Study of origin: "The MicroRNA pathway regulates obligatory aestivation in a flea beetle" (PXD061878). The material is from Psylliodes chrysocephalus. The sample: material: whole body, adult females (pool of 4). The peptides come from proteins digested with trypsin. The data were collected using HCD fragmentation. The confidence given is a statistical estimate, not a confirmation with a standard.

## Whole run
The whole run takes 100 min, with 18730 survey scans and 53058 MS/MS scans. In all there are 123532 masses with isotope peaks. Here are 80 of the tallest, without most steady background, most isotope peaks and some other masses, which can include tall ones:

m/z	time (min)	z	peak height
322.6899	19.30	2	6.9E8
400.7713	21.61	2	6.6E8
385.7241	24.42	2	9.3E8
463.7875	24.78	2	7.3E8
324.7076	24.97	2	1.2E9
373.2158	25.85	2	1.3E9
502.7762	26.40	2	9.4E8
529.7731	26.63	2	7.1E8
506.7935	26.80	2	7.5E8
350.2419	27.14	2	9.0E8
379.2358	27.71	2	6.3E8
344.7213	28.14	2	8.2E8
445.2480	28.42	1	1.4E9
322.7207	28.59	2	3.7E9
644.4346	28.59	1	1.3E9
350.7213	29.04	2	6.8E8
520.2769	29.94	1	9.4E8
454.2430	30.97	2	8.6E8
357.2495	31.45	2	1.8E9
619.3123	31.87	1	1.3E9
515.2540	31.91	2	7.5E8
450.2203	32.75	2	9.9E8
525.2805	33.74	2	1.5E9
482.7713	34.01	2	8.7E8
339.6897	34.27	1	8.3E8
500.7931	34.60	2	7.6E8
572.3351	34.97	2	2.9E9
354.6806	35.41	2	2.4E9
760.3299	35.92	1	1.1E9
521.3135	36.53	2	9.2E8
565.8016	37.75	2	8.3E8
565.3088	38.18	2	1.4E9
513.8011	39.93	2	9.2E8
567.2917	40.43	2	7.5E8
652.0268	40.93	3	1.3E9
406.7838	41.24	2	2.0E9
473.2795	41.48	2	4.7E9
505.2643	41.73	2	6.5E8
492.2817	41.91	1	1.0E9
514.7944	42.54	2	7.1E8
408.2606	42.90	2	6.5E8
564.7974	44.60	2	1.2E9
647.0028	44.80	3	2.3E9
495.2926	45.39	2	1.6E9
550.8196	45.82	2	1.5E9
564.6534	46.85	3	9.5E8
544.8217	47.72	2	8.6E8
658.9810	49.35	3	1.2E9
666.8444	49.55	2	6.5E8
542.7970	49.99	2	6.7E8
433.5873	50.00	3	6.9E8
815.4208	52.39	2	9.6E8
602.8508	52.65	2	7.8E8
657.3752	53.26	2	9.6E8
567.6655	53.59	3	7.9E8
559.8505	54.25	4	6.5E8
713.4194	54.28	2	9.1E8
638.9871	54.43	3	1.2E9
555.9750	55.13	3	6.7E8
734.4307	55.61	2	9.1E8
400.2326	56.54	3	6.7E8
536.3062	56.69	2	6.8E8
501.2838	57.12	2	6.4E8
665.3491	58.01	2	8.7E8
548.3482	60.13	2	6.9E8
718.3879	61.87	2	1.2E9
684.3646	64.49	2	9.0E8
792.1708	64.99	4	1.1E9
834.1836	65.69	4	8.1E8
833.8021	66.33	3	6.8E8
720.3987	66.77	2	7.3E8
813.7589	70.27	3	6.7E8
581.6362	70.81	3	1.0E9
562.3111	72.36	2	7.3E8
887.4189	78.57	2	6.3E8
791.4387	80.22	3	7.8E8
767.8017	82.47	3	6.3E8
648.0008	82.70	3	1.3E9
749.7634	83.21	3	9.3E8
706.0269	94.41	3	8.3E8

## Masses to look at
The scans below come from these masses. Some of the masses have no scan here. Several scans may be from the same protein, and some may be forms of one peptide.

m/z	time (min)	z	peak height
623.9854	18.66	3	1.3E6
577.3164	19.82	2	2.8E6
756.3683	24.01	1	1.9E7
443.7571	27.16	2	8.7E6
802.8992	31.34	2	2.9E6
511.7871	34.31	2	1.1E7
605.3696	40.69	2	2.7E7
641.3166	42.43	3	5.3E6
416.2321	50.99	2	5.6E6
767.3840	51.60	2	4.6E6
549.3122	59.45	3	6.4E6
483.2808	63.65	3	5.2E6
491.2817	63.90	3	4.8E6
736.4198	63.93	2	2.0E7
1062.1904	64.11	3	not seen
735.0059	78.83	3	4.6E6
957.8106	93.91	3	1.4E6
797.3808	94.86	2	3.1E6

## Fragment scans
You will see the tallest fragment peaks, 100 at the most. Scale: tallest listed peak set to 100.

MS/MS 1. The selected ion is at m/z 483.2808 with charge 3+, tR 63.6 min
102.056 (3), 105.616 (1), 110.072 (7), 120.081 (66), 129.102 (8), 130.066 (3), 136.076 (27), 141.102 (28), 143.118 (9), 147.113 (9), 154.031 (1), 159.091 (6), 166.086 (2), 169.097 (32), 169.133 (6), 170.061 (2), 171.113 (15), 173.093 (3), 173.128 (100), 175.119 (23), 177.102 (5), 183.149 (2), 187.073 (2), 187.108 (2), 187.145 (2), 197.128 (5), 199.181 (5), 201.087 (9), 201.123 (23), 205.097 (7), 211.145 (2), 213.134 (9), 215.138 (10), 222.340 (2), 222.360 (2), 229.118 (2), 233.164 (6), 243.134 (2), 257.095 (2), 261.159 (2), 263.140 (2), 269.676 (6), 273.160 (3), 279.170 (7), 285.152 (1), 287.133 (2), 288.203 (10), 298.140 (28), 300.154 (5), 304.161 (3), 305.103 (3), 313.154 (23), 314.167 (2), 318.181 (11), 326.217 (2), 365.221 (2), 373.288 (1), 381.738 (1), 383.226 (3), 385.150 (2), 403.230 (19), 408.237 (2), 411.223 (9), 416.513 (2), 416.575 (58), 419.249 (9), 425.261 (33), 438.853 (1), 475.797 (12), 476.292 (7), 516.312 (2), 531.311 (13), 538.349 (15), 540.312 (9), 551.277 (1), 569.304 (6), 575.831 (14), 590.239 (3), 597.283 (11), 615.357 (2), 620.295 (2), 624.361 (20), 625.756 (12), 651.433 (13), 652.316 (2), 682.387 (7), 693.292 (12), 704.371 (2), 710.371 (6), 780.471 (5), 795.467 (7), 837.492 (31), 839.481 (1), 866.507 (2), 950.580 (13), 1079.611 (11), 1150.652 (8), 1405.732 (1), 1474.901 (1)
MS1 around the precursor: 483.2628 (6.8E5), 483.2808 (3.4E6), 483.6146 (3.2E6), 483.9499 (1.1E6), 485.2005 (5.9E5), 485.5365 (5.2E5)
Call: SLPAELGELIHLR [almost certain, 99%]
Ions assigned:
imm E	102.06
imm H	110.07
int. PA-CO	141.10
int. LG-CO	143.12
int. PA	169.10
int. LG	171.11
int. AE-CO	173.09
a2	173.13
y1	175.12
int. LP-CO	183.15
int. GE	187.07
int. AE	201.09
b2	201.12
int. LP	211.15
y3++	213.13
int. EL-CO	215.14
int. EL	243.13
y4-NH3++	261.16
y4++	269.68
y2	288.20
int. PAE	298.14
int. ELG	300.15
y5++	326.22
y6-H2O++	381.74
y3-NH3	408.24
int. LPAE	411.22
y11+++	416.58
y7++	419.25
y3	425.26
y8++	475.80
y9-H2O++	531.31
y4	538.35
y9++	540.31
y10++	575.83
int. PAELGE	597.28
y11-H2O++	615.36
y11++	624.36
y5	651.43
y6	780.47
y7	837.49
y8	950.58
y9	1079.61
y10	1150.65

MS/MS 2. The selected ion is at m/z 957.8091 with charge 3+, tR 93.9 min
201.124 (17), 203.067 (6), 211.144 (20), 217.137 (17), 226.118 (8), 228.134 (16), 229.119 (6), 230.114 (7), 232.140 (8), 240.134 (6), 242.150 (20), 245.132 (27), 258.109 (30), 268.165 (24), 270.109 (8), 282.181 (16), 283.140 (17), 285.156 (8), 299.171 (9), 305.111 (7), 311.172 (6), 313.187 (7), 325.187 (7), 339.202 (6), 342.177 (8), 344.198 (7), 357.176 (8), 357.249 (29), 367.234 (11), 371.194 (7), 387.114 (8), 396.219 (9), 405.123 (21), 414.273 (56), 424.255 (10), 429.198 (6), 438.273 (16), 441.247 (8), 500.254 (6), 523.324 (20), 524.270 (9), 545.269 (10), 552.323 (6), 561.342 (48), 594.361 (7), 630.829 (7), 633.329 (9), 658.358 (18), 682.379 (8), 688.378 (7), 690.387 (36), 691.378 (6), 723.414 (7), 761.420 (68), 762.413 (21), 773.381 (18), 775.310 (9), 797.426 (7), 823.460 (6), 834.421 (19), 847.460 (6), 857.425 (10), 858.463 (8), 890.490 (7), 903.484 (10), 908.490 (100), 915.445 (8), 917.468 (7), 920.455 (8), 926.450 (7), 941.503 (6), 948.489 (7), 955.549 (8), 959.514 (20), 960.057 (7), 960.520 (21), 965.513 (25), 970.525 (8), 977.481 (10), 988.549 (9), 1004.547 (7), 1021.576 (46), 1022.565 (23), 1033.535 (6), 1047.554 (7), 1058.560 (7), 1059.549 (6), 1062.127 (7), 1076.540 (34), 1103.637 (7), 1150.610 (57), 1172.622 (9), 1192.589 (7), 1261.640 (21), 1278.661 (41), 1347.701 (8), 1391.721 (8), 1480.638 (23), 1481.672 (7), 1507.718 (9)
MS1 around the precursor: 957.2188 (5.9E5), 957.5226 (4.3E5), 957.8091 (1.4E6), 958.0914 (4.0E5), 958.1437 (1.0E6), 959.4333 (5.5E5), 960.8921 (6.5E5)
Call: LMVSNLDFGVSDSDIQELFAEFGPLK [almost certain, 99%]
Ions assigned:
int. LD-CO	201.12
int. SD	203.07
int. PL	211.14
a2	217.14
int. NL	228.13
int. LD	229.12
int. QE-CO	230.11
int. IQ	242.15
b2	245.13
int. QE	258.11
int. GPL	268.17
b3	344.20
int. DIQ	357.18
y3	357.25
int. IQE	371.19
int. SDSD	405.12
y4	414.27
b5	545.27
y5	561.34
y11-H2O++	630.83
b6	658.36
y6	690.39
y7	761.42
b7	773.38
y14++	797.43
y8-H2O	890.49
y8	908.49
b8	920.46
b9	977.48
y9-NH3	1004.55
y9	1021.58
b10	1076.54
y10	1150.61
y11-NH3	1261.64
y11	1278.66
b14	1480.64

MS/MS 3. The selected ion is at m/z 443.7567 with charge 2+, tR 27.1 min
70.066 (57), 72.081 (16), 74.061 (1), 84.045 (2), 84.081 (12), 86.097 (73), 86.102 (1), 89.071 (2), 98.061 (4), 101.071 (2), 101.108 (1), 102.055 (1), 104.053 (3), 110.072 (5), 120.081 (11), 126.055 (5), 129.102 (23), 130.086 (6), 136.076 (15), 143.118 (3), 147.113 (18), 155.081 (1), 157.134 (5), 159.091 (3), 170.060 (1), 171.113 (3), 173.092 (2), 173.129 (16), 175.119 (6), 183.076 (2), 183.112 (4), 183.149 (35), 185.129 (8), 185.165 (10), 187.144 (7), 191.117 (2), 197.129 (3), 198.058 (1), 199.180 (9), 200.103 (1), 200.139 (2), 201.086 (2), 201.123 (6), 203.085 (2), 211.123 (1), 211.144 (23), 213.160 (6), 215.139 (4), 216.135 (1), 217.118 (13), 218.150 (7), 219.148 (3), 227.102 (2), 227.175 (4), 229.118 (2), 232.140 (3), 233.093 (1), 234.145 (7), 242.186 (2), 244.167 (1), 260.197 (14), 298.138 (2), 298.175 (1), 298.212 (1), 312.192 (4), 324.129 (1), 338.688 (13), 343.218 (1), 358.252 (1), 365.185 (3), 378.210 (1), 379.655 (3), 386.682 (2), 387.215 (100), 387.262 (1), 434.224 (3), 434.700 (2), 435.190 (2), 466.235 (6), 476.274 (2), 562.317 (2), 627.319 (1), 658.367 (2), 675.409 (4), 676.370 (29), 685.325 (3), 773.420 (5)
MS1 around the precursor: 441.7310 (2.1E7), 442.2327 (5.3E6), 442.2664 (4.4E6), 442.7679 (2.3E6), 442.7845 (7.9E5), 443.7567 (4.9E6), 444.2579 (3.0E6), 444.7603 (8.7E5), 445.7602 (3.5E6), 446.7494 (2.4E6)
Call: IPPITMSK [almost certain, 99%]
Ions assigned:
imm P	70.07
imm T	74.06
imm K-NH3	84.08
imm L/I	86.10
imm K	101.11
imm M	104.05
y1-H2O	129.10
y1-NH3	130.09
y1	147.11
a2	183.15
int. IT-CO	187.14
int. IT-H2O	197.13
b2	211.14
int. IT	215.14
y2-H2O	216.14
y2-NH3	217.12
int. TM	233.09
y2	234.15
int. PIT	312.19
y6++	338.69
y3	365.19
y7-H2O++	378.21
y7++	387.22
y4	466.24
int. PPITMS	627.32
y6	676.37
y7	773.42

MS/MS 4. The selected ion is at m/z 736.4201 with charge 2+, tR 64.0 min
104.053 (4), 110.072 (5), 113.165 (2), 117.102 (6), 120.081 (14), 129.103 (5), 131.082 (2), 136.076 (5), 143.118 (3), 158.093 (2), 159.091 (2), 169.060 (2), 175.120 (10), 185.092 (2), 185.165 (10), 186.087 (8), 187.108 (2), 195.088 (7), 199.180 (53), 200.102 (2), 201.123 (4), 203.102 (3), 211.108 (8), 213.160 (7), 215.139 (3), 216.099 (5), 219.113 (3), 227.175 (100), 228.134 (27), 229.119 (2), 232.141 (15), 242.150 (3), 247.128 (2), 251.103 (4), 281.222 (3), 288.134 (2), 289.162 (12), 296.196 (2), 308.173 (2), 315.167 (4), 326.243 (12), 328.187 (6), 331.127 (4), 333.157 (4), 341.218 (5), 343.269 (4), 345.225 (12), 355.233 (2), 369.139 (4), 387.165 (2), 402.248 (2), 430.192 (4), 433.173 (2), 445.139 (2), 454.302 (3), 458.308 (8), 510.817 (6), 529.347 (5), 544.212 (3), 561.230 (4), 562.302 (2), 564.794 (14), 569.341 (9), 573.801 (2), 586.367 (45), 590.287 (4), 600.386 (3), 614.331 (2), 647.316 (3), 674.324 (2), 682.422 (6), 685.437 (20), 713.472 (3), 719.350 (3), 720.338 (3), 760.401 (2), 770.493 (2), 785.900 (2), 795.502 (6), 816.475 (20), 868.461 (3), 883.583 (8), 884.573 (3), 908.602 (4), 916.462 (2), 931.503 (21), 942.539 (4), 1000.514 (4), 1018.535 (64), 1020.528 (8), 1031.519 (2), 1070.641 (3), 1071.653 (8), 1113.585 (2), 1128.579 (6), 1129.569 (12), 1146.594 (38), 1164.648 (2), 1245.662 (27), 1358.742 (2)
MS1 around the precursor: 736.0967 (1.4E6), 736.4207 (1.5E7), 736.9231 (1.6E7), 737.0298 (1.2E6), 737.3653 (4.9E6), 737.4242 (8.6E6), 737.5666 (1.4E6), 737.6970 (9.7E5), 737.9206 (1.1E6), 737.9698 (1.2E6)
Call: ILVQSDMVGAIIGR [almost certain, 99%]
Ions assigned:
imm M	104.05
y1-NH3	158.09
y1	175.12
int. LV-CO	185.17
a2	199.18
int. LV	213.16
int. QS	216.10
b2	227.18
int. VQ	228.13
y2	232.14
int. GAI	242.15
int. VQS	315.17
b3	326.24
int. QSD	331.13
int. LVQ	341.22
y3	345.23
int. GAII	355.23
int. VQSD	430.19
int. SDMV	433.17
b4	454.30
y4	458.31
y5	529.35
y11-H2O++	564.79
y6-NH3	569.34
y11++	573.80
y6	586.37
y12-H2O++	614.33
y7	685.44
y8	816.48
b8-H2O	868.46
y9	931.50
y10	1018.54
y11-H2O	1128.58
y11-NH3	1129.57
y11	1146.59
y12	1245.66
y13	1358.74

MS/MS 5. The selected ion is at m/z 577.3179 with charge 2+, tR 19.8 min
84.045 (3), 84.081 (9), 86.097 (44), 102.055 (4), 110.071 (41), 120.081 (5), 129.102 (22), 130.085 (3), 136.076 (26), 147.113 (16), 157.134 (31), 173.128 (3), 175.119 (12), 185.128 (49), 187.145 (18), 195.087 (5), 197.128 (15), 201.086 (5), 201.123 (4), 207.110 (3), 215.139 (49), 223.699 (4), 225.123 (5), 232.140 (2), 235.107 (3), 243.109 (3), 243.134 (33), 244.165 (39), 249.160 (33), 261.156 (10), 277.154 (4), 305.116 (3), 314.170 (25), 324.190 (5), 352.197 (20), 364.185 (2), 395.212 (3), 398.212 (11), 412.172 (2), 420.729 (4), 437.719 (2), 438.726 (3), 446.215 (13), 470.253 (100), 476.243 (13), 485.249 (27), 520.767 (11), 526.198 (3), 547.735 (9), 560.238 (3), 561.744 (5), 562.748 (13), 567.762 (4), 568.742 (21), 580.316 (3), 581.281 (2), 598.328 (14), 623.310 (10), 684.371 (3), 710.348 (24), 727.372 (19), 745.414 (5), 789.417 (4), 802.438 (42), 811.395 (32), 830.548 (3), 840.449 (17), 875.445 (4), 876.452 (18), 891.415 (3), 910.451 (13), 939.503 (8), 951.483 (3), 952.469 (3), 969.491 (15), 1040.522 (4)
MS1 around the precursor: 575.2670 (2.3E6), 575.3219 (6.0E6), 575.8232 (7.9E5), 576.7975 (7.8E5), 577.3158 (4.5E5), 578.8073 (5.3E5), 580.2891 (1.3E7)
Call: LAELEISHNK [highly likely, 90%]
Ions assigned:
imm E-H2O	84.05
imm K-NH3	84.08
imm L/I	86.10
imm E	102.06
imm H	110.07
y1-H2O	129.10
y1-NH3	130.09
y1	147.11
a2	157.13
b2	185.13
y2	261.16
b3	314.17
y6++	364.19
y3	398.21
y7++	420.73
y8-H2O++	476.24
y4	485.25
y9++	520.77
y5-H2O	580.32
y5	598.33
y6-NH3	710.35
y6	727.37
y7	840.45
b8-H2O	875.45
y8-H2O	951.48
y8-NH3	952.47
y8	969.49
y9	1040.52

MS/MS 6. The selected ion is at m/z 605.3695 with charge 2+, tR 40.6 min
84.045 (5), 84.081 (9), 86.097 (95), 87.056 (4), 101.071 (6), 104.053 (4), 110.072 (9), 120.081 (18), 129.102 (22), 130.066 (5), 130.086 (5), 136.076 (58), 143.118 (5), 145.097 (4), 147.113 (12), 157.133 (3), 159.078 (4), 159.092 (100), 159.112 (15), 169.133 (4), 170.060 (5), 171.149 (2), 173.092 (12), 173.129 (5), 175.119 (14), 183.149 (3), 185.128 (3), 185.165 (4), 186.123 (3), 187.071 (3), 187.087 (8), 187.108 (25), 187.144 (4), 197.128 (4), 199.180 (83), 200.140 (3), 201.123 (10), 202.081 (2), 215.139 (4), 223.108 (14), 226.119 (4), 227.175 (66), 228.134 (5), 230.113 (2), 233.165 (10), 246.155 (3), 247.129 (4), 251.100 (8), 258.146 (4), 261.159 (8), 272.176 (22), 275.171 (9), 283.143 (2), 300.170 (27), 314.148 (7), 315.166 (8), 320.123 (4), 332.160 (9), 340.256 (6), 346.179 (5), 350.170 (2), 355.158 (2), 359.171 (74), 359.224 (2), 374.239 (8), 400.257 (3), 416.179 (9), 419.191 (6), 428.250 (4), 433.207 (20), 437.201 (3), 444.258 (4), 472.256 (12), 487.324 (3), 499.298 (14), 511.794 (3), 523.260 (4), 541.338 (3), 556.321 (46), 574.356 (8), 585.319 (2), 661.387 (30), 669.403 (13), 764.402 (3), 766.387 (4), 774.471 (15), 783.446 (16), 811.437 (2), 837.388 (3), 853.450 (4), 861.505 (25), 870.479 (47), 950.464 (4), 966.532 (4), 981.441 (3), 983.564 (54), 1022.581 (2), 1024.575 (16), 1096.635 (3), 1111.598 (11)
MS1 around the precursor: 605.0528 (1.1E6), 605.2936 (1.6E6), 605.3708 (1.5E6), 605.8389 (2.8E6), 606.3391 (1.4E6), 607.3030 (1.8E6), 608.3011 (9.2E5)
Call: IIISNLGPQVR [almost certain, 99%]
Ions assigned:
imm Q-NH3	84.05
imm L/I	86.10
imm N	87.06
imm Q	101.07
y1	175.12
a2	199.18
b2	227.18
int. ISN	315.17
b3	340.26
int. IISN	428.25
y4	499.30
b5	541.34
y5	556.32
y6	669.40
y7	783.45
y8-NH3	853.45
y8	870.48
y9-NH3	966.53
y9	983.56
Further peaks fit a co-eluting peptide: VSYSISSLVQK (2+), giving y1 147.11, b2 187.11, y2 275.17, b3 350.17, y3 374.24, b4 437.20, y4 487.32, y5 574.36, y6 661.39, y7 774.47, y8 861.51, y10 1111.60

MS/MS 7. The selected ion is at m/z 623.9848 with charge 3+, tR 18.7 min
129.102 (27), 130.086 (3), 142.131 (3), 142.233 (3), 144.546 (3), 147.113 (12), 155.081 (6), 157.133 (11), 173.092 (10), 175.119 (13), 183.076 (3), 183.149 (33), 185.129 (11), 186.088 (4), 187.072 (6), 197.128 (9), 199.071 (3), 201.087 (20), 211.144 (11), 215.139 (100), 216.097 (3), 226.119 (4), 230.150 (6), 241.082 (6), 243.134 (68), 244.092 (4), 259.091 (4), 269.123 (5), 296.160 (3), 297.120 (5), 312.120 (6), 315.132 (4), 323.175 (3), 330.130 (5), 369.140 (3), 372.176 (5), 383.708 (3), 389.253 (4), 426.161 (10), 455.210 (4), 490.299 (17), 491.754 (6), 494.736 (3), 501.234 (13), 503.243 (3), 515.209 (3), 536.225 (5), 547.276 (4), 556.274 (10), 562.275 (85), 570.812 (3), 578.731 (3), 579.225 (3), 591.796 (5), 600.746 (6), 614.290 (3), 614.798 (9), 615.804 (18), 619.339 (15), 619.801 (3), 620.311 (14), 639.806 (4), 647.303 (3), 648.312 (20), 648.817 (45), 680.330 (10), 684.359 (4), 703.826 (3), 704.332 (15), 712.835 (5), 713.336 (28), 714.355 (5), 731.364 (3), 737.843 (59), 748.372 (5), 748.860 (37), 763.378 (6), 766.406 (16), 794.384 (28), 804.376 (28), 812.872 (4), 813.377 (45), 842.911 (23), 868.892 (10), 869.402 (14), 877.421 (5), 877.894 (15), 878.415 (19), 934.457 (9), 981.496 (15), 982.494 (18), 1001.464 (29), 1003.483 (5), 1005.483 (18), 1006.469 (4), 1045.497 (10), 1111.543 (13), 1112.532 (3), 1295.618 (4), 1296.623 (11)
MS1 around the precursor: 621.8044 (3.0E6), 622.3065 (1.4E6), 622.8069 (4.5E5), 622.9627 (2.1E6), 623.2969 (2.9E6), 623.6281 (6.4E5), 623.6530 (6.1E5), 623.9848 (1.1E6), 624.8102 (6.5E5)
Call: IAPIDETKPQETQNER via the M+1 peak [almost certain, 99%]
Ions assigned:
a2	157.13
y1	175.12
b2	185.13
int. PIDE	455.21
y8++	501.23
y9-H2O++	556.27
y14+++	562.28
y10++	615.80
y5	647.30
y5 13C	648.31
y11++	680.33
int. PIDETK	684.36
y12++	737.84
y13++	794.38
y14++	842.91
y15++	878.42
y8	1001.46
y9-H2O	1111.54
y9-NH3	1112.53

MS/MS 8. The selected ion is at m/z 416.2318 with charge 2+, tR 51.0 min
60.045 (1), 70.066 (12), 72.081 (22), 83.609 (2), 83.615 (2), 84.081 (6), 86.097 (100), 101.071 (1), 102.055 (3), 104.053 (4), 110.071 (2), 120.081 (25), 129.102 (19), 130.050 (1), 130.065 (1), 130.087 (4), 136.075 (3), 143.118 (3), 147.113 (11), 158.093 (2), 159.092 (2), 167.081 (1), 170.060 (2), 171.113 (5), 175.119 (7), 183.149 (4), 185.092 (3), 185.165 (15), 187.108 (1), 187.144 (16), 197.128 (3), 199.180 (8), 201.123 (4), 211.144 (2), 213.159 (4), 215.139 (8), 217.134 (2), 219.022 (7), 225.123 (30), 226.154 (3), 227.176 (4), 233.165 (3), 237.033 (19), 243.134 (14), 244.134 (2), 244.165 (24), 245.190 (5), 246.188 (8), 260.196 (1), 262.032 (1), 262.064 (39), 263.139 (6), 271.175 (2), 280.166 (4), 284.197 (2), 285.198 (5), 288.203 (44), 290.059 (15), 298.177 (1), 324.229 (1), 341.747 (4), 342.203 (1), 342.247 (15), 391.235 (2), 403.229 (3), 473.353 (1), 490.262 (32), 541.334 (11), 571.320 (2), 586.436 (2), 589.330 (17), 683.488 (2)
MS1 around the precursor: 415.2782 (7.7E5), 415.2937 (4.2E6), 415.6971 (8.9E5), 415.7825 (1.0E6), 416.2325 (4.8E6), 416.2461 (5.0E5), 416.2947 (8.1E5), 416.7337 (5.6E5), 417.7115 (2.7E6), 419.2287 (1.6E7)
Call: [Acetyl]-SLVSDLR [almost certain, 99%]
Ions assigned:
imm S	60.05
imm V	72.08
imm L/I	86.10
a1	102.06
b1	130.05
y1-NH3	158.09
y1	175.12
int. LV-CO	185.17
int. VS	187.11
int. LV	213.16
a2	215.14
b2-H2O	225.12
b2	243.13
y2-NH3	271.18
y2	288.20
b3	342.20
y3	403.23
y4	490.26
y5-H2O	571.32
y5	589.33

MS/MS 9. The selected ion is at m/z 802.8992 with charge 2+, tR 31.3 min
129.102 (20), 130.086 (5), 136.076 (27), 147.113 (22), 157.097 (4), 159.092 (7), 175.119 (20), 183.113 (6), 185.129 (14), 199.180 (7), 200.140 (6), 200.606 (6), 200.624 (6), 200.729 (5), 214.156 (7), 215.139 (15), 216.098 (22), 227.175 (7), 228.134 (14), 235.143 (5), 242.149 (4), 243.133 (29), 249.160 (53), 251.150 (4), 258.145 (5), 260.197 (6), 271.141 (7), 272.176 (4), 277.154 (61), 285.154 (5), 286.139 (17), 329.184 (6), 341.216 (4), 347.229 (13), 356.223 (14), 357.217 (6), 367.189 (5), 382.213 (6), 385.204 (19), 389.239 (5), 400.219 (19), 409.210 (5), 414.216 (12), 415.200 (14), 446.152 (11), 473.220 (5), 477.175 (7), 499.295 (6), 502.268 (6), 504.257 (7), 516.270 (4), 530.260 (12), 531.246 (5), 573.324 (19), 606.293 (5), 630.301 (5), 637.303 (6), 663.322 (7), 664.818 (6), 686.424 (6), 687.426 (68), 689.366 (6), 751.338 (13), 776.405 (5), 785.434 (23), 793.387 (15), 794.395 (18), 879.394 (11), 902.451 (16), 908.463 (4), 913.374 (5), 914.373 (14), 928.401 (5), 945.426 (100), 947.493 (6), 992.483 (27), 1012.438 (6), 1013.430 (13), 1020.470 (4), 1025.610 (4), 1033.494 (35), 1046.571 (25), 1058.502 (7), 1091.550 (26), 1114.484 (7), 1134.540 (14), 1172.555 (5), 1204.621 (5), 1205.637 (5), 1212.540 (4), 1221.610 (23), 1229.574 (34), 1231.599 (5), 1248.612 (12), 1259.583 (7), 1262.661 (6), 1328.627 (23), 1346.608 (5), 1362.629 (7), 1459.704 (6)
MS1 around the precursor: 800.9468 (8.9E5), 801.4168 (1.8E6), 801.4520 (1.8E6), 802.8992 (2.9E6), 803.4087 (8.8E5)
Call: LYVGNLPNETNENK [highly likely, 90%]
Ions assigned:
y1-H2O	129.10
y1-NH3	130.09
imm Y	136.08
y1	147.11
a2	249.16
int. VGN	271.14
b2	277.15
int. GNL	285.15
y8++	473.22
b5-NH3	530.26
y11-H2O++	606.29
y12++	664.82
p-NH3++	794.40
y8-NH3	928.40
y8	945.43
y9	1058.50
y10	1172.56
y11-NH3	1212.54
y11	1229.57

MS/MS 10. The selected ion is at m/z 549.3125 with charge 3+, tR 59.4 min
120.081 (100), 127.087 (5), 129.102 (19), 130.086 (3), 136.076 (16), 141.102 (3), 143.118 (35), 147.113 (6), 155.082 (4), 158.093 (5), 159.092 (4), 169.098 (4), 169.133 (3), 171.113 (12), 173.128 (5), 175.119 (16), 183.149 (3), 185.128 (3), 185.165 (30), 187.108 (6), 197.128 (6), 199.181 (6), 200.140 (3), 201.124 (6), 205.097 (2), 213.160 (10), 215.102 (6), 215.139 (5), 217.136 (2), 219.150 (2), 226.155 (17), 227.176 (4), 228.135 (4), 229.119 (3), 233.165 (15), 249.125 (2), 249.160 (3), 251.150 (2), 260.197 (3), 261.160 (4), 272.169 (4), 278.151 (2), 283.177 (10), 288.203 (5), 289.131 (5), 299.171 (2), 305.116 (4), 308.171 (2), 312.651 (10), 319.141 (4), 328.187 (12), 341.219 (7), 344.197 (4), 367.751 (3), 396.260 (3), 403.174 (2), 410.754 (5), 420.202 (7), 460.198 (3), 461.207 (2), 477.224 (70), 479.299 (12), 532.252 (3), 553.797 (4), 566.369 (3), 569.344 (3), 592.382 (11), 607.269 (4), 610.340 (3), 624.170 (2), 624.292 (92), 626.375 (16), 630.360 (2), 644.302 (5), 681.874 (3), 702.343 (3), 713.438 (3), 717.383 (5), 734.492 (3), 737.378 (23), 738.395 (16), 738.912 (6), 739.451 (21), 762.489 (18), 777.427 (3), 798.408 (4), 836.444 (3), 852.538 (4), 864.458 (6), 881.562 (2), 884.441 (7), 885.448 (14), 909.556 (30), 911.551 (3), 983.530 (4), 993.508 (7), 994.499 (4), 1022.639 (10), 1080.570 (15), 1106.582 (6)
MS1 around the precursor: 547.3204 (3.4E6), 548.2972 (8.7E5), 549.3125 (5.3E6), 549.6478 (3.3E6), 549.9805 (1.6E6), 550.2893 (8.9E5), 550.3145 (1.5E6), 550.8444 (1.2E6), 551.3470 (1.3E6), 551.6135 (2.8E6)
Call: GILGPKPVFLFGNMR [almost certain, 99%]
Ions assigned:
imm F	120.08
int. GP-CO	127.09
a2	143.12
int. GP	155.08
y1-NH3	158.09
int. PV-CO	169.13
b2	171.11
y1	175.12
int. PV	197.13
int. IL-CO	199.18
int. FG	205.10
int. PK	226.16
int. IL	227.18
int. FL-CO	233.17
int. FL	261.16
int. GPK	283.18
y2-NH3	289.13
y5++	312.65
int. FGN	319.14
b4	341.22
int. PVF	344.20
int. LGPK	396.26
y3-NH3	403.17
y3	420.20
y4-NH3	460.20
y4	477.22
b6	566.37
int. PKPVF	569.34
y5-NH3	607.27
y5	624.29
y12++	681.87
a8	734.49
y6	737.38
b8	762.49
a9	881.56
y7	884.44
b9	909.56
b10	1022.64
y9	1080.57

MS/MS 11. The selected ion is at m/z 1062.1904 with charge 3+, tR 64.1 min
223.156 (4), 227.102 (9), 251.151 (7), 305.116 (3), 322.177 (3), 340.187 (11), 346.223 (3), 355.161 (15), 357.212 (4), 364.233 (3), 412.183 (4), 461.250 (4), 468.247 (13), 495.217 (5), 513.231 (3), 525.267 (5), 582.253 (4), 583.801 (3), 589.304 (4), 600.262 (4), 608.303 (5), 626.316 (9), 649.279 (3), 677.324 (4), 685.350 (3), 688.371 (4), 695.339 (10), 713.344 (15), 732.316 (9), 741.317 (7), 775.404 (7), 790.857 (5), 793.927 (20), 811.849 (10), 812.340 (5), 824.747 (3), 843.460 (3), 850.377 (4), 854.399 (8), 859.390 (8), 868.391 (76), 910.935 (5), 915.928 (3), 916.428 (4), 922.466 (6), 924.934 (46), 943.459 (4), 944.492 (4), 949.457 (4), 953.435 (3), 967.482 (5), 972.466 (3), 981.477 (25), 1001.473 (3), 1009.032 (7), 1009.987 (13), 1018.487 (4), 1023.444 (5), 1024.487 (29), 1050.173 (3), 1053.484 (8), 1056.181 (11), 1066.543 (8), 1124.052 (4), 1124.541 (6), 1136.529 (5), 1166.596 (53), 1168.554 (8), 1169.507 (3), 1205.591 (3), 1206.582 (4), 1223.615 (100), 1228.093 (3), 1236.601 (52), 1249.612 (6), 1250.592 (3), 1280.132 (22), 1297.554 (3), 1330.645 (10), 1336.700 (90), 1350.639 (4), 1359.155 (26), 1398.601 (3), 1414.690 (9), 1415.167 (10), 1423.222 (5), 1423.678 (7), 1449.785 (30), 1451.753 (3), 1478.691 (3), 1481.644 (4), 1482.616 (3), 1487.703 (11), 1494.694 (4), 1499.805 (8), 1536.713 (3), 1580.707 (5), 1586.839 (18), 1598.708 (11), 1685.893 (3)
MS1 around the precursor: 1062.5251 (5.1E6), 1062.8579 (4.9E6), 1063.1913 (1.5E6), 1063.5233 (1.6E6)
Call: LPEQGTSPQDDETTVHIIGPFFSVQSAQR [highly likely, 90%]; or PLEQGTSPQDDETTVHIIGPFFSVQSAQR [less likely, 10%]
Ions assigned (top candidate):
int. HI-CO	223.16
int. PE	227.10
int. HI	251.15
b3-H2O	322.18
b3	340.19
int. PEQ	355.16
int. HII	364.23
int. PEQG	412.18
y4	461.25
b4	468.25
int. PEQGT	513.23
b5	525.27
y10++	583.80
y5	589.30
int. PEQGTS	600.26
b6-H2O	608.30
b6	626.32
a7	685.35
y6	688.37
b7-H2O	695.34
b7	713.34
y7	775.40
y14++	793.93
y15++	843.46
b16-H2O++	859.39
b16++	868.39
b17-H2O++	915.93
b17-NH3++	916.43
y8	922.47
b17++	924.93
b18-H2O++	972.47
b18++	981.48
b19-NH3++	1001.47
y18++	1009.03
b19++	1009.99
y28+++	1024.49
b10	1053.48
p-H2O+++	1056.18
y19++	1066.54
y20++	1124.05
y10	1166.60
b22++	1205.59
y11-NH3	1206.58
y11	1223.62
y22-NH3++	1228.09
y22++	1236.60
y23++	1280.13
b12	1297.55
y24++	1330.65
y12	1336.70
y25-NH3++	1350.64
y25++	1359.16
b13	1398.60
y26-NH3++	1414.69
y13	1449.79
y27-H2O++	1478.69
b14-H2O	1481.64
b14-NH3	1482.62
y27++	1487.70
b15-H2O	1580.71
y14	1586.84
b15	1598.71
y15	1685.89

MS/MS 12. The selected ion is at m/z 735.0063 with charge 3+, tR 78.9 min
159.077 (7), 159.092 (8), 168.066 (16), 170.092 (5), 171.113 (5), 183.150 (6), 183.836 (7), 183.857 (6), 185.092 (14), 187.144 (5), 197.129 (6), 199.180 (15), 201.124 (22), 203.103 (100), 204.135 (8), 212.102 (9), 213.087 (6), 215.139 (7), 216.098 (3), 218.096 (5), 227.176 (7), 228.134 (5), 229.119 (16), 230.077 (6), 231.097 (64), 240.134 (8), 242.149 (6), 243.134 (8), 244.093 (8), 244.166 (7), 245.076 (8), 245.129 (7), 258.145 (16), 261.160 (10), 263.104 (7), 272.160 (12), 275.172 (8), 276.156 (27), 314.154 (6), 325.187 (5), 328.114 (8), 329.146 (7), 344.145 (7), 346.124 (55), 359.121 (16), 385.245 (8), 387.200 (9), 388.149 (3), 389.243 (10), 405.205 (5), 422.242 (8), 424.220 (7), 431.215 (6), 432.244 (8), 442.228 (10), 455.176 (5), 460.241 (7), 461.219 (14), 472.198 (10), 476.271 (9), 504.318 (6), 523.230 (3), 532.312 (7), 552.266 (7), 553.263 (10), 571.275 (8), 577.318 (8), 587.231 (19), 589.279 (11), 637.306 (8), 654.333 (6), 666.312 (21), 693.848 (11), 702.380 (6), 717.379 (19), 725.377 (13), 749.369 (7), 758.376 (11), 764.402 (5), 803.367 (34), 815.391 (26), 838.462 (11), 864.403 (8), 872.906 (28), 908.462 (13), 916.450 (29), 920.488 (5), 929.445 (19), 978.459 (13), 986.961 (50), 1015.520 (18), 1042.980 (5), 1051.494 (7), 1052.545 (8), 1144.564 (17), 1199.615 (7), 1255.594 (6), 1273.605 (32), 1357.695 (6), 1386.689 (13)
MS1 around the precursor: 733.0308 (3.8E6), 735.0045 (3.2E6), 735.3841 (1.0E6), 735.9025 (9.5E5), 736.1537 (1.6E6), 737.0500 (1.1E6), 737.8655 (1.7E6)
Call: TEDLDNEIEEVLHNFEEK [almost certain, 99%]
Ions assigned:
int. DL-CO	201.12
y3++	203.10
b2-H2O	213.09
int. EI-CO	215.14
int. NE-CO	216.10
int. DL	229.12
int. DN	230.08
b2	231.10
int. EI	243.13
int. NE	244.09
int. ED	245.08
y2-H2O	258.15
y2	276.16
b3-H2O	328.11
int. DLD	344.15
b3	346.12
int. DNE	359.12
y4	552.27
y10++	637.31
y5	666.31
y11++	693.85
y12-H2O++	749.37
y12++	758.38
y6	803.37
y13++	815.39
y14++	872.91
y7	916.45
y15++	929.45
y16++	986.96
y8	1015.52
y9	1144.56
y10-H2O	1255.59
y10	1273.61
y11	1386.69

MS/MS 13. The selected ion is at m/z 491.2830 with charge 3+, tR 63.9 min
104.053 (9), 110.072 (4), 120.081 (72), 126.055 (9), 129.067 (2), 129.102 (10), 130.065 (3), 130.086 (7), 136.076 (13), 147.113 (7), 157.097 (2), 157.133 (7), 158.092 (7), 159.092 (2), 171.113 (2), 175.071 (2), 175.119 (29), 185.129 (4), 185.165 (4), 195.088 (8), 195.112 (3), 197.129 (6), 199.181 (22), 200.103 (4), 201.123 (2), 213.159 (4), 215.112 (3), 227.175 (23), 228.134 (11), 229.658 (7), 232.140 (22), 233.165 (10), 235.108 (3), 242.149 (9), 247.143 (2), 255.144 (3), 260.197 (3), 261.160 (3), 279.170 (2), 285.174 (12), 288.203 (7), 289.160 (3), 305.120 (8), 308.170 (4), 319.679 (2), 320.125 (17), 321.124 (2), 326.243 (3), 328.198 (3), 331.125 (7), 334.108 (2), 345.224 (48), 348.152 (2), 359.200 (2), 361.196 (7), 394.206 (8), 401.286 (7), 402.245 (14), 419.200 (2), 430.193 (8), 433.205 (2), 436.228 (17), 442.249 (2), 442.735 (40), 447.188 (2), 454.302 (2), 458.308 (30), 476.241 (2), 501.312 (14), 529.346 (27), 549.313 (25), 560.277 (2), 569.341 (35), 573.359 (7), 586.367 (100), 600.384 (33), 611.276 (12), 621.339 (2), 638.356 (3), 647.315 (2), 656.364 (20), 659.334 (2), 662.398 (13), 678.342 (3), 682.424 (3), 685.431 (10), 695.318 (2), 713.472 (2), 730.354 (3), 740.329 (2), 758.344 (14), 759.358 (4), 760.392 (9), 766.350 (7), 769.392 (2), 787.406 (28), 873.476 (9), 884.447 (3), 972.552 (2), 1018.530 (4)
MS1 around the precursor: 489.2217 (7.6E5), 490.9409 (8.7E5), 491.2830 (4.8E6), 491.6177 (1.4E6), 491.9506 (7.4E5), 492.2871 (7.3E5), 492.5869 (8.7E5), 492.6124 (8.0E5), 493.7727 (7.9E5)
Same neutral mass as scan 4, in a different charge state and at about the same time. Shared peaks include that scan's y1, y2, y3, y4, y5, y6, y7 and y10.
Call: ILVQSDMVGAIIGR [almost certain, 99%]
Ions assigned:
imm M	104.05
int. GA	129.07
int. VG-CO	129.10
int. VG	157.10
int. AI-CO	157.13
y1-NH3	158.09
int. IG	171.11
y1	175.12
int. AI	185.13
int. LV-CO	185.17
a2	199.18
int. LV	213.16
y2-NH3	215.11
b2	227.18
int. VQ	228.13
y4++	229.66
y2	232.14
int. GAI	242.15
y6-NH3++	285.17
b3	326.24
y3-NH3	328.20
int. QSD	331.13
int. SDM	334.11
y3	345.22
int. VQSD	430.19
b4	454.30
y4	458.31
y5	529.35
y6-NH3	569.34
y6	586.37
b6-H2O	638.36
b6	656.36
y7	685.43
b7-H2O	769.39
b7	787.41
y10	1018.53

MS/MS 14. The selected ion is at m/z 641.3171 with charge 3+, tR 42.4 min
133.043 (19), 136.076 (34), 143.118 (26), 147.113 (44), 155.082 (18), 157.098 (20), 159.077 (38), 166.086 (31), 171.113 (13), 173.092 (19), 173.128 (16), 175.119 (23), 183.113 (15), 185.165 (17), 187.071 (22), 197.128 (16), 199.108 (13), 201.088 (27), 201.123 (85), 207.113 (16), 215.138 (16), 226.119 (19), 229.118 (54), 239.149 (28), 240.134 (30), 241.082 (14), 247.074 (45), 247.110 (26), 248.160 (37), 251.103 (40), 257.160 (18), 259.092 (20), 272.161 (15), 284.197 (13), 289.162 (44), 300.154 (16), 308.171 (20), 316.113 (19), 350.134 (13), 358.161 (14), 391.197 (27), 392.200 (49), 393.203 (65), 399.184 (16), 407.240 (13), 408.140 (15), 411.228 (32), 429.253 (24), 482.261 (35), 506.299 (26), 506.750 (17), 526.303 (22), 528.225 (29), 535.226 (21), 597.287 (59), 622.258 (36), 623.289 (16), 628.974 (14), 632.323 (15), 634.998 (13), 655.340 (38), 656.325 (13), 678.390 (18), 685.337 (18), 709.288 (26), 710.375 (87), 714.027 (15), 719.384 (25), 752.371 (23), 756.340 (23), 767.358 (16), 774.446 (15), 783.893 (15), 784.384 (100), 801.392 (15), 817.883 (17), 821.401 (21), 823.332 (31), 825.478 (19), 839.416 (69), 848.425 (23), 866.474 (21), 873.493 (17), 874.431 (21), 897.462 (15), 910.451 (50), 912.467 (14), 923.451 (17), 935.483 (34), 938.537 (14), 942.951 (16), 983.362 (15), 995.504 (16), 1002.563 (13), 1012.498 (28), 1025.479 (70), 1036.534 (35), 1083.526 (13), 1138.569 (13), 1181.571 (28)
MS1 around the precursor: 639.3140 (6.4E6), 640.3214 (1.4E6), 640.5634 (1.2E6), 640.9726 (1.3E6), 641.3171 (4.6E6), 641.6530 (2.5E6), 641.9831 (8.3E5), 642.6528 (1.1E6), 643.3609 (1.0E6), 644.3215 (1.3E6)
Call: KQPTAEELDAELDAYTK [almost certain, 99%]
Ions assigned:
imm Y	136.08
y1	147.11
b2-H2O	239.15
b2-NH3	240.13
y2	248.16
b2	257.16
int. LDA	300.15
int. DAE	316.11
int. DAY	350.13
int. ELD	358.16
int. PTAE	399.18
y3	411.23
y4	482.26
b9++	506.75
b5	526.30
y5	597.29
b6	655.34
y6	710.38
b7-NH3	767.36
b7	784.38
y7-H2O	821.40
y7	839.42
b8	897.46
y8	910.45
b9	1012.50
y9	1025.48
b10	1083.53
y10	1138.57

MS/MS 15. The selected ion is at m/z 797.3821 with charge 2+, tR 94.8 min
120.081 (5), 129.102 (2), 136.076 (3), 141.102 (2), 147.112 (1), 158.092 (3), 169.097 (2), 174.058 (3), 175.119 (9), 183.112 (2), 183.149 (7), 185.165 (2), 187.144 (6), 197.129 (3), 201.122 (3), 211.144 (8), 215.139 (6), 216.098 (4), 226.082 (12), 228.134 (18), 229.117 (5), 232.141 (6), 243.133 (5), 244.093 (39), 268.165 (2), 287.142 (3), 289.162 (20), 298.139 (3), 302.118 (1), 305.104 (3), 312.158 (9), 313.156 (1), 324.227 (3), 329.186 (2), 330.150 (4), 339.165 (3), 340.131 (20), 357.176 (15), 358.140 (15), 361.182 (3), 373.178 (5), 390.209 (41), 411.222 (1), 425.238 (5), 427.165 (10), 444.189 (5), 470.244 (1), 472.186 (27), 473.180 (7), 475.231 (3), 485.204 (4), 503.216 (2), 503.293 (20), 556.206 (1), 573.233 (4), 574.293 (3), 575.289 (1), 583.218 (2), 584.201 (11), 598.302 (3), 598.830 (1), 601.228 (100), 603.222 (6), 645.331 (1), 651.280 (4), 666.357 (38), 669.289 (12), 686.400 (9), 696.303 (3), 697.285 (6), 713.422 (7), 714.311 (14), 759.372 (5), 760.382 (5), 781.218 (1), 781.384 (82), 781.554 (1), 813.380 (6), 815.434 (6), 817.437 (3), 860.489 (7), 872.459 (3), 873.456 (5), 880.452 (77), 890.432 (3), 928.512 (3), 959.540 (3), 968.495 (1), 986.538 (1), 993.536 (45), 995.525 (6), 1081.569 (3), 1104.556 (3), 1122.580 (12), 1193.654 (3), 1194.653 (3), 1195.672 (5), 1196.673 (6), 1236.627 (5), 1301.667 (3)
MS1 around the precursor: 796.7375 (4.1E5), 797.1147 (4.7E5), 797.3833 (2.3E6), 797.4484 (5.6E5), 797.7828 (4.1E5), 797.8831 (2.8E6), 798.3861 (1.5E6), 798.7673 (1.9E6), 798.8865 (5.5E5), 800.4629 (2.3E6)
Call: C[Pyro-carbamidomethyl]TLNELVDYITGGR [more likely than not, 70%]
Ions assigned:
imm Y	136.08
y1-NH3	158.09
y1	175.12
int. TL-CO	187.14
int. TL-H2O	197.13
int. TL	215.14
int. TGG	216.10
int. NE-H2O	226.08
int. LN	228.13
y2	232.14
int. EL	243.13
int. NE	244.09
y3	289.16
a3	330.15
int. LNE-H2O	339.17
b3-H2O	340.13
int. LNE	357.18
b3	358.14
y4	390.21
a4	444.19
b4	472.19
y5	503.29
a5	573.23
b5-H2O	583.22
b5-NH3	584.20
b5	601.23
y6	666.36
b6-H2O	696.30
b6-NH3	697.29
b6	714.31
y7	781.38
b7	813.38
y8	880.45
y9	993.54
y10	1122.58
y11	1236.63

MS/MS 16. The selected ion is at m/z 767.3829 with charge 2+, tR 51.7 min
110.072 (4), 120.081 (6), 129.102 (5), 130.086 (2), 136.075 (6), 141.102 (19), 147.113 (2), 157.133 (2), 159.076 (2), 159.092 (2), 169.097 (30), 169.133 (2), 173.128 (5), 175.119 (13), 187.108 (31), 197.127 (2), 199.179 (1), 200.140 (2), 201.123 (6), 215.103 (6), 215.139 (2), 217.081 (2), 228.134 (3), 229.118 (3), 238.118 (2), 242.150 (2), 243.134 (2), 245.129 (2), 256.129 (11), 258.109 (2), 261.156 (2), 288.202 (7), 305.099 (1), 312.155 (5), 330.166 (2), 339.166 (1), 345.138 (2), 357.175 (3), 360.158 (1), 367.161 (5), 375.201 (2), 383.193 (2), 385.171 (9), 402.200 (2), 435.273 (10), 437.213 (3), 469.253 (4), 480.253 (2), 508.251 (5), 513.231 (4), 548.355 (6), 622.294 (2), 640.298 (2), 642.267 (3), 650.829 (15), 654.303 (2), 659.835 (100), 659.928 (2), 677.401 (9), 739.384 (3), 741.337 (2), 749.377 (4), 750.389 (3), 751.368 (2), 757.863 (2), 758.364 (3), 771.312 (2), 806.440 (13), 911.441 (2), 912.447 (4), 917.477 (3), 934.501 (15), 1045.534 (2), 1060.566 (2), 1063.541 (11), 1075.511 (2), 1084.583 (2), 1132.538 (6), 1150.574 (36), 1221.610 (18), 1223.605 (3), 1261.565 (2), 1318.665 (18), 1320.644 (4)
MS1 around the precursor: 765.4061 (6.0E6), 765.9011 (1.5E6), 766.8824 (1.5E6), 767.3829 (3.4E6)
Call: DVPASEQEELFIR via the M+1 peak [almost certain, 99%]
Ions assigned:
imm F	120.08
int. PA-CO	141.10
int. AS	159.08
int. PA	169.10
int. VP-CO	169.13
y1	175.12
a2	187.11
int. VP	197.13
b2	215.10
int. EL-CO	215.14
int. SE	217.08
int. PAS-H2O	238.12
int. EL	243.13
int. PAS	256.13
int. EQ	258.11
y2	288.20
b3	312.16
int. SEQ	345.14
b4	383.19
int. PASE	385.17
y3	435.27
int. PASEQ	513.23
y4	548.36
y11-H2O++	650.83
y11++	659.84
y5	677.40
p-NH3++	758.36
y6	806.44
y7-NH3	917.48
y7	934.50
y8-H2O	1045.53
y8	1063.54
y9	1150.57
y10	1221.61
y11	1318.67

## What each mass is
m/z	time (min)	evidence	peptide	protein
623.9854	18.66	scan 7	IAPIDETKPQETQNER via the M+1 peak	RRM domain-containing protein (A0A9P0G9Z4)
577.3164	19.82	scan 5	LAELEISHNK	Serine/threonine protein phosphatase 2A regulatory subunit (A0A9P0D0I6)
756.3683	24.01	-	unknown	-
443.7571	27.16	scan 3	IPPITMSK	RRM domain-containing protein (A0A9P0G9Z4)
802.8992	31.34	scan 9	LYVGNLPNETNENK	a variant or close relative of RRM domain-containing protein (A0A9P0G9Z4)
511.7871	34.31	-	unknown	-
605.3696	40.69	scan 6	IIISNLGPQVR	RRM domain-containing protein (A0A9P0G9Z4)
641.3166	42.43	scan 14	KQPTAEELDAELDAYTK	RRM domain-containing protein (A0A9P0GEW9)
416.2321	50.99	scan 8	[Acetyl]-SLVSDLR	RNA polymerase II subunit A C-terminal domain phosphatase SSU72 (A0A9P0GFG8)
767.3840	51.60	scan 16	DVPASEQEELFIR via the M+1 peak	Serine/threonine protein phosphatase 2A regulatory subunit (A0A9P0D0I6)
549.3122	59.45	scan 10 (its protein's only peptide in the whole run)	GILGPKPVFLFGNMR	Cytochrome P450 (A0A9P0CIJ0) (rests on one peptide)
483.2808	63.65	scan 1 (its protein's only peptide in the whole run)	SLPAELGELIHLR	poly(A)-specific ribonuclease (A0A9P0GDS4) (rests on one peptide)
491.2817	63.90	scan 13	ILVQSDMVGAIIGR	RRM domain-containing protein (A0A9P0G9Z4)
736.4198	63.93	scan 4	ILVQSDMVGAIIGR	RRM domain-containing protein (A0A9P0G9Z4)
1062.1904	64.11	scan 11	LPEQGTSPQDDETTVHIIGPFFSVQSAQR	RRM domain-containing protein (A0A9P0G9Z4)
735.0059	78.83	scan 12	TEDLDNEIEEVLHNFEEK	RNA polymerase II subunit A C-terminal domain phosphatase SSU72 (A0A9P0GFG8)
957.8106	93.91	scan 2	LMVSNLDFGVSDSDIQELFAEFGPLK	RRM domain-containing protein (A0A9P0GEW9)
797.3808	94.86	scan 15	C[Pyro-carbamidomethyl]TLNELVDYITGGR (uncertain)	Serine/threonine protein phosphatase 2A regulatory subunit (A0A9P0D0I6), if the peptide is right

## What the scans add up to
- Scans 2 and 14: 2 peptides of RRM domain-containing protein (PSYICH_LOCUS11240, A0A9P0GEW9). These scans cover residues 111-136 and 238-254 of its 257 residues.
- Scans 3, 4, 6, 7, 9, 11 and 13: 6 peptides of RRM domain-containing protein (PSYICH_LOCUS3163, A0A9P0G9Z4) or of its close relatives.
- Scans 5 and 16: 2 peptides of Serine/threonine protein phosphatase 2A regulatory subunit (PSYICH_LOCUS8199, A0A9P0D0I6). These scans cover residues 48-60 and 445-454 of its 468 residues. Scan 15 may belong here too.
- Scans 8 and 12: 2 peptides of RNA polymerase II subunit A C-terminal domain phosphatase SSU72 (PSYICH_LOCUS9696, A0A9P0GFG8). These scans cover residues 2-8 and 166-183 of its 195 residues.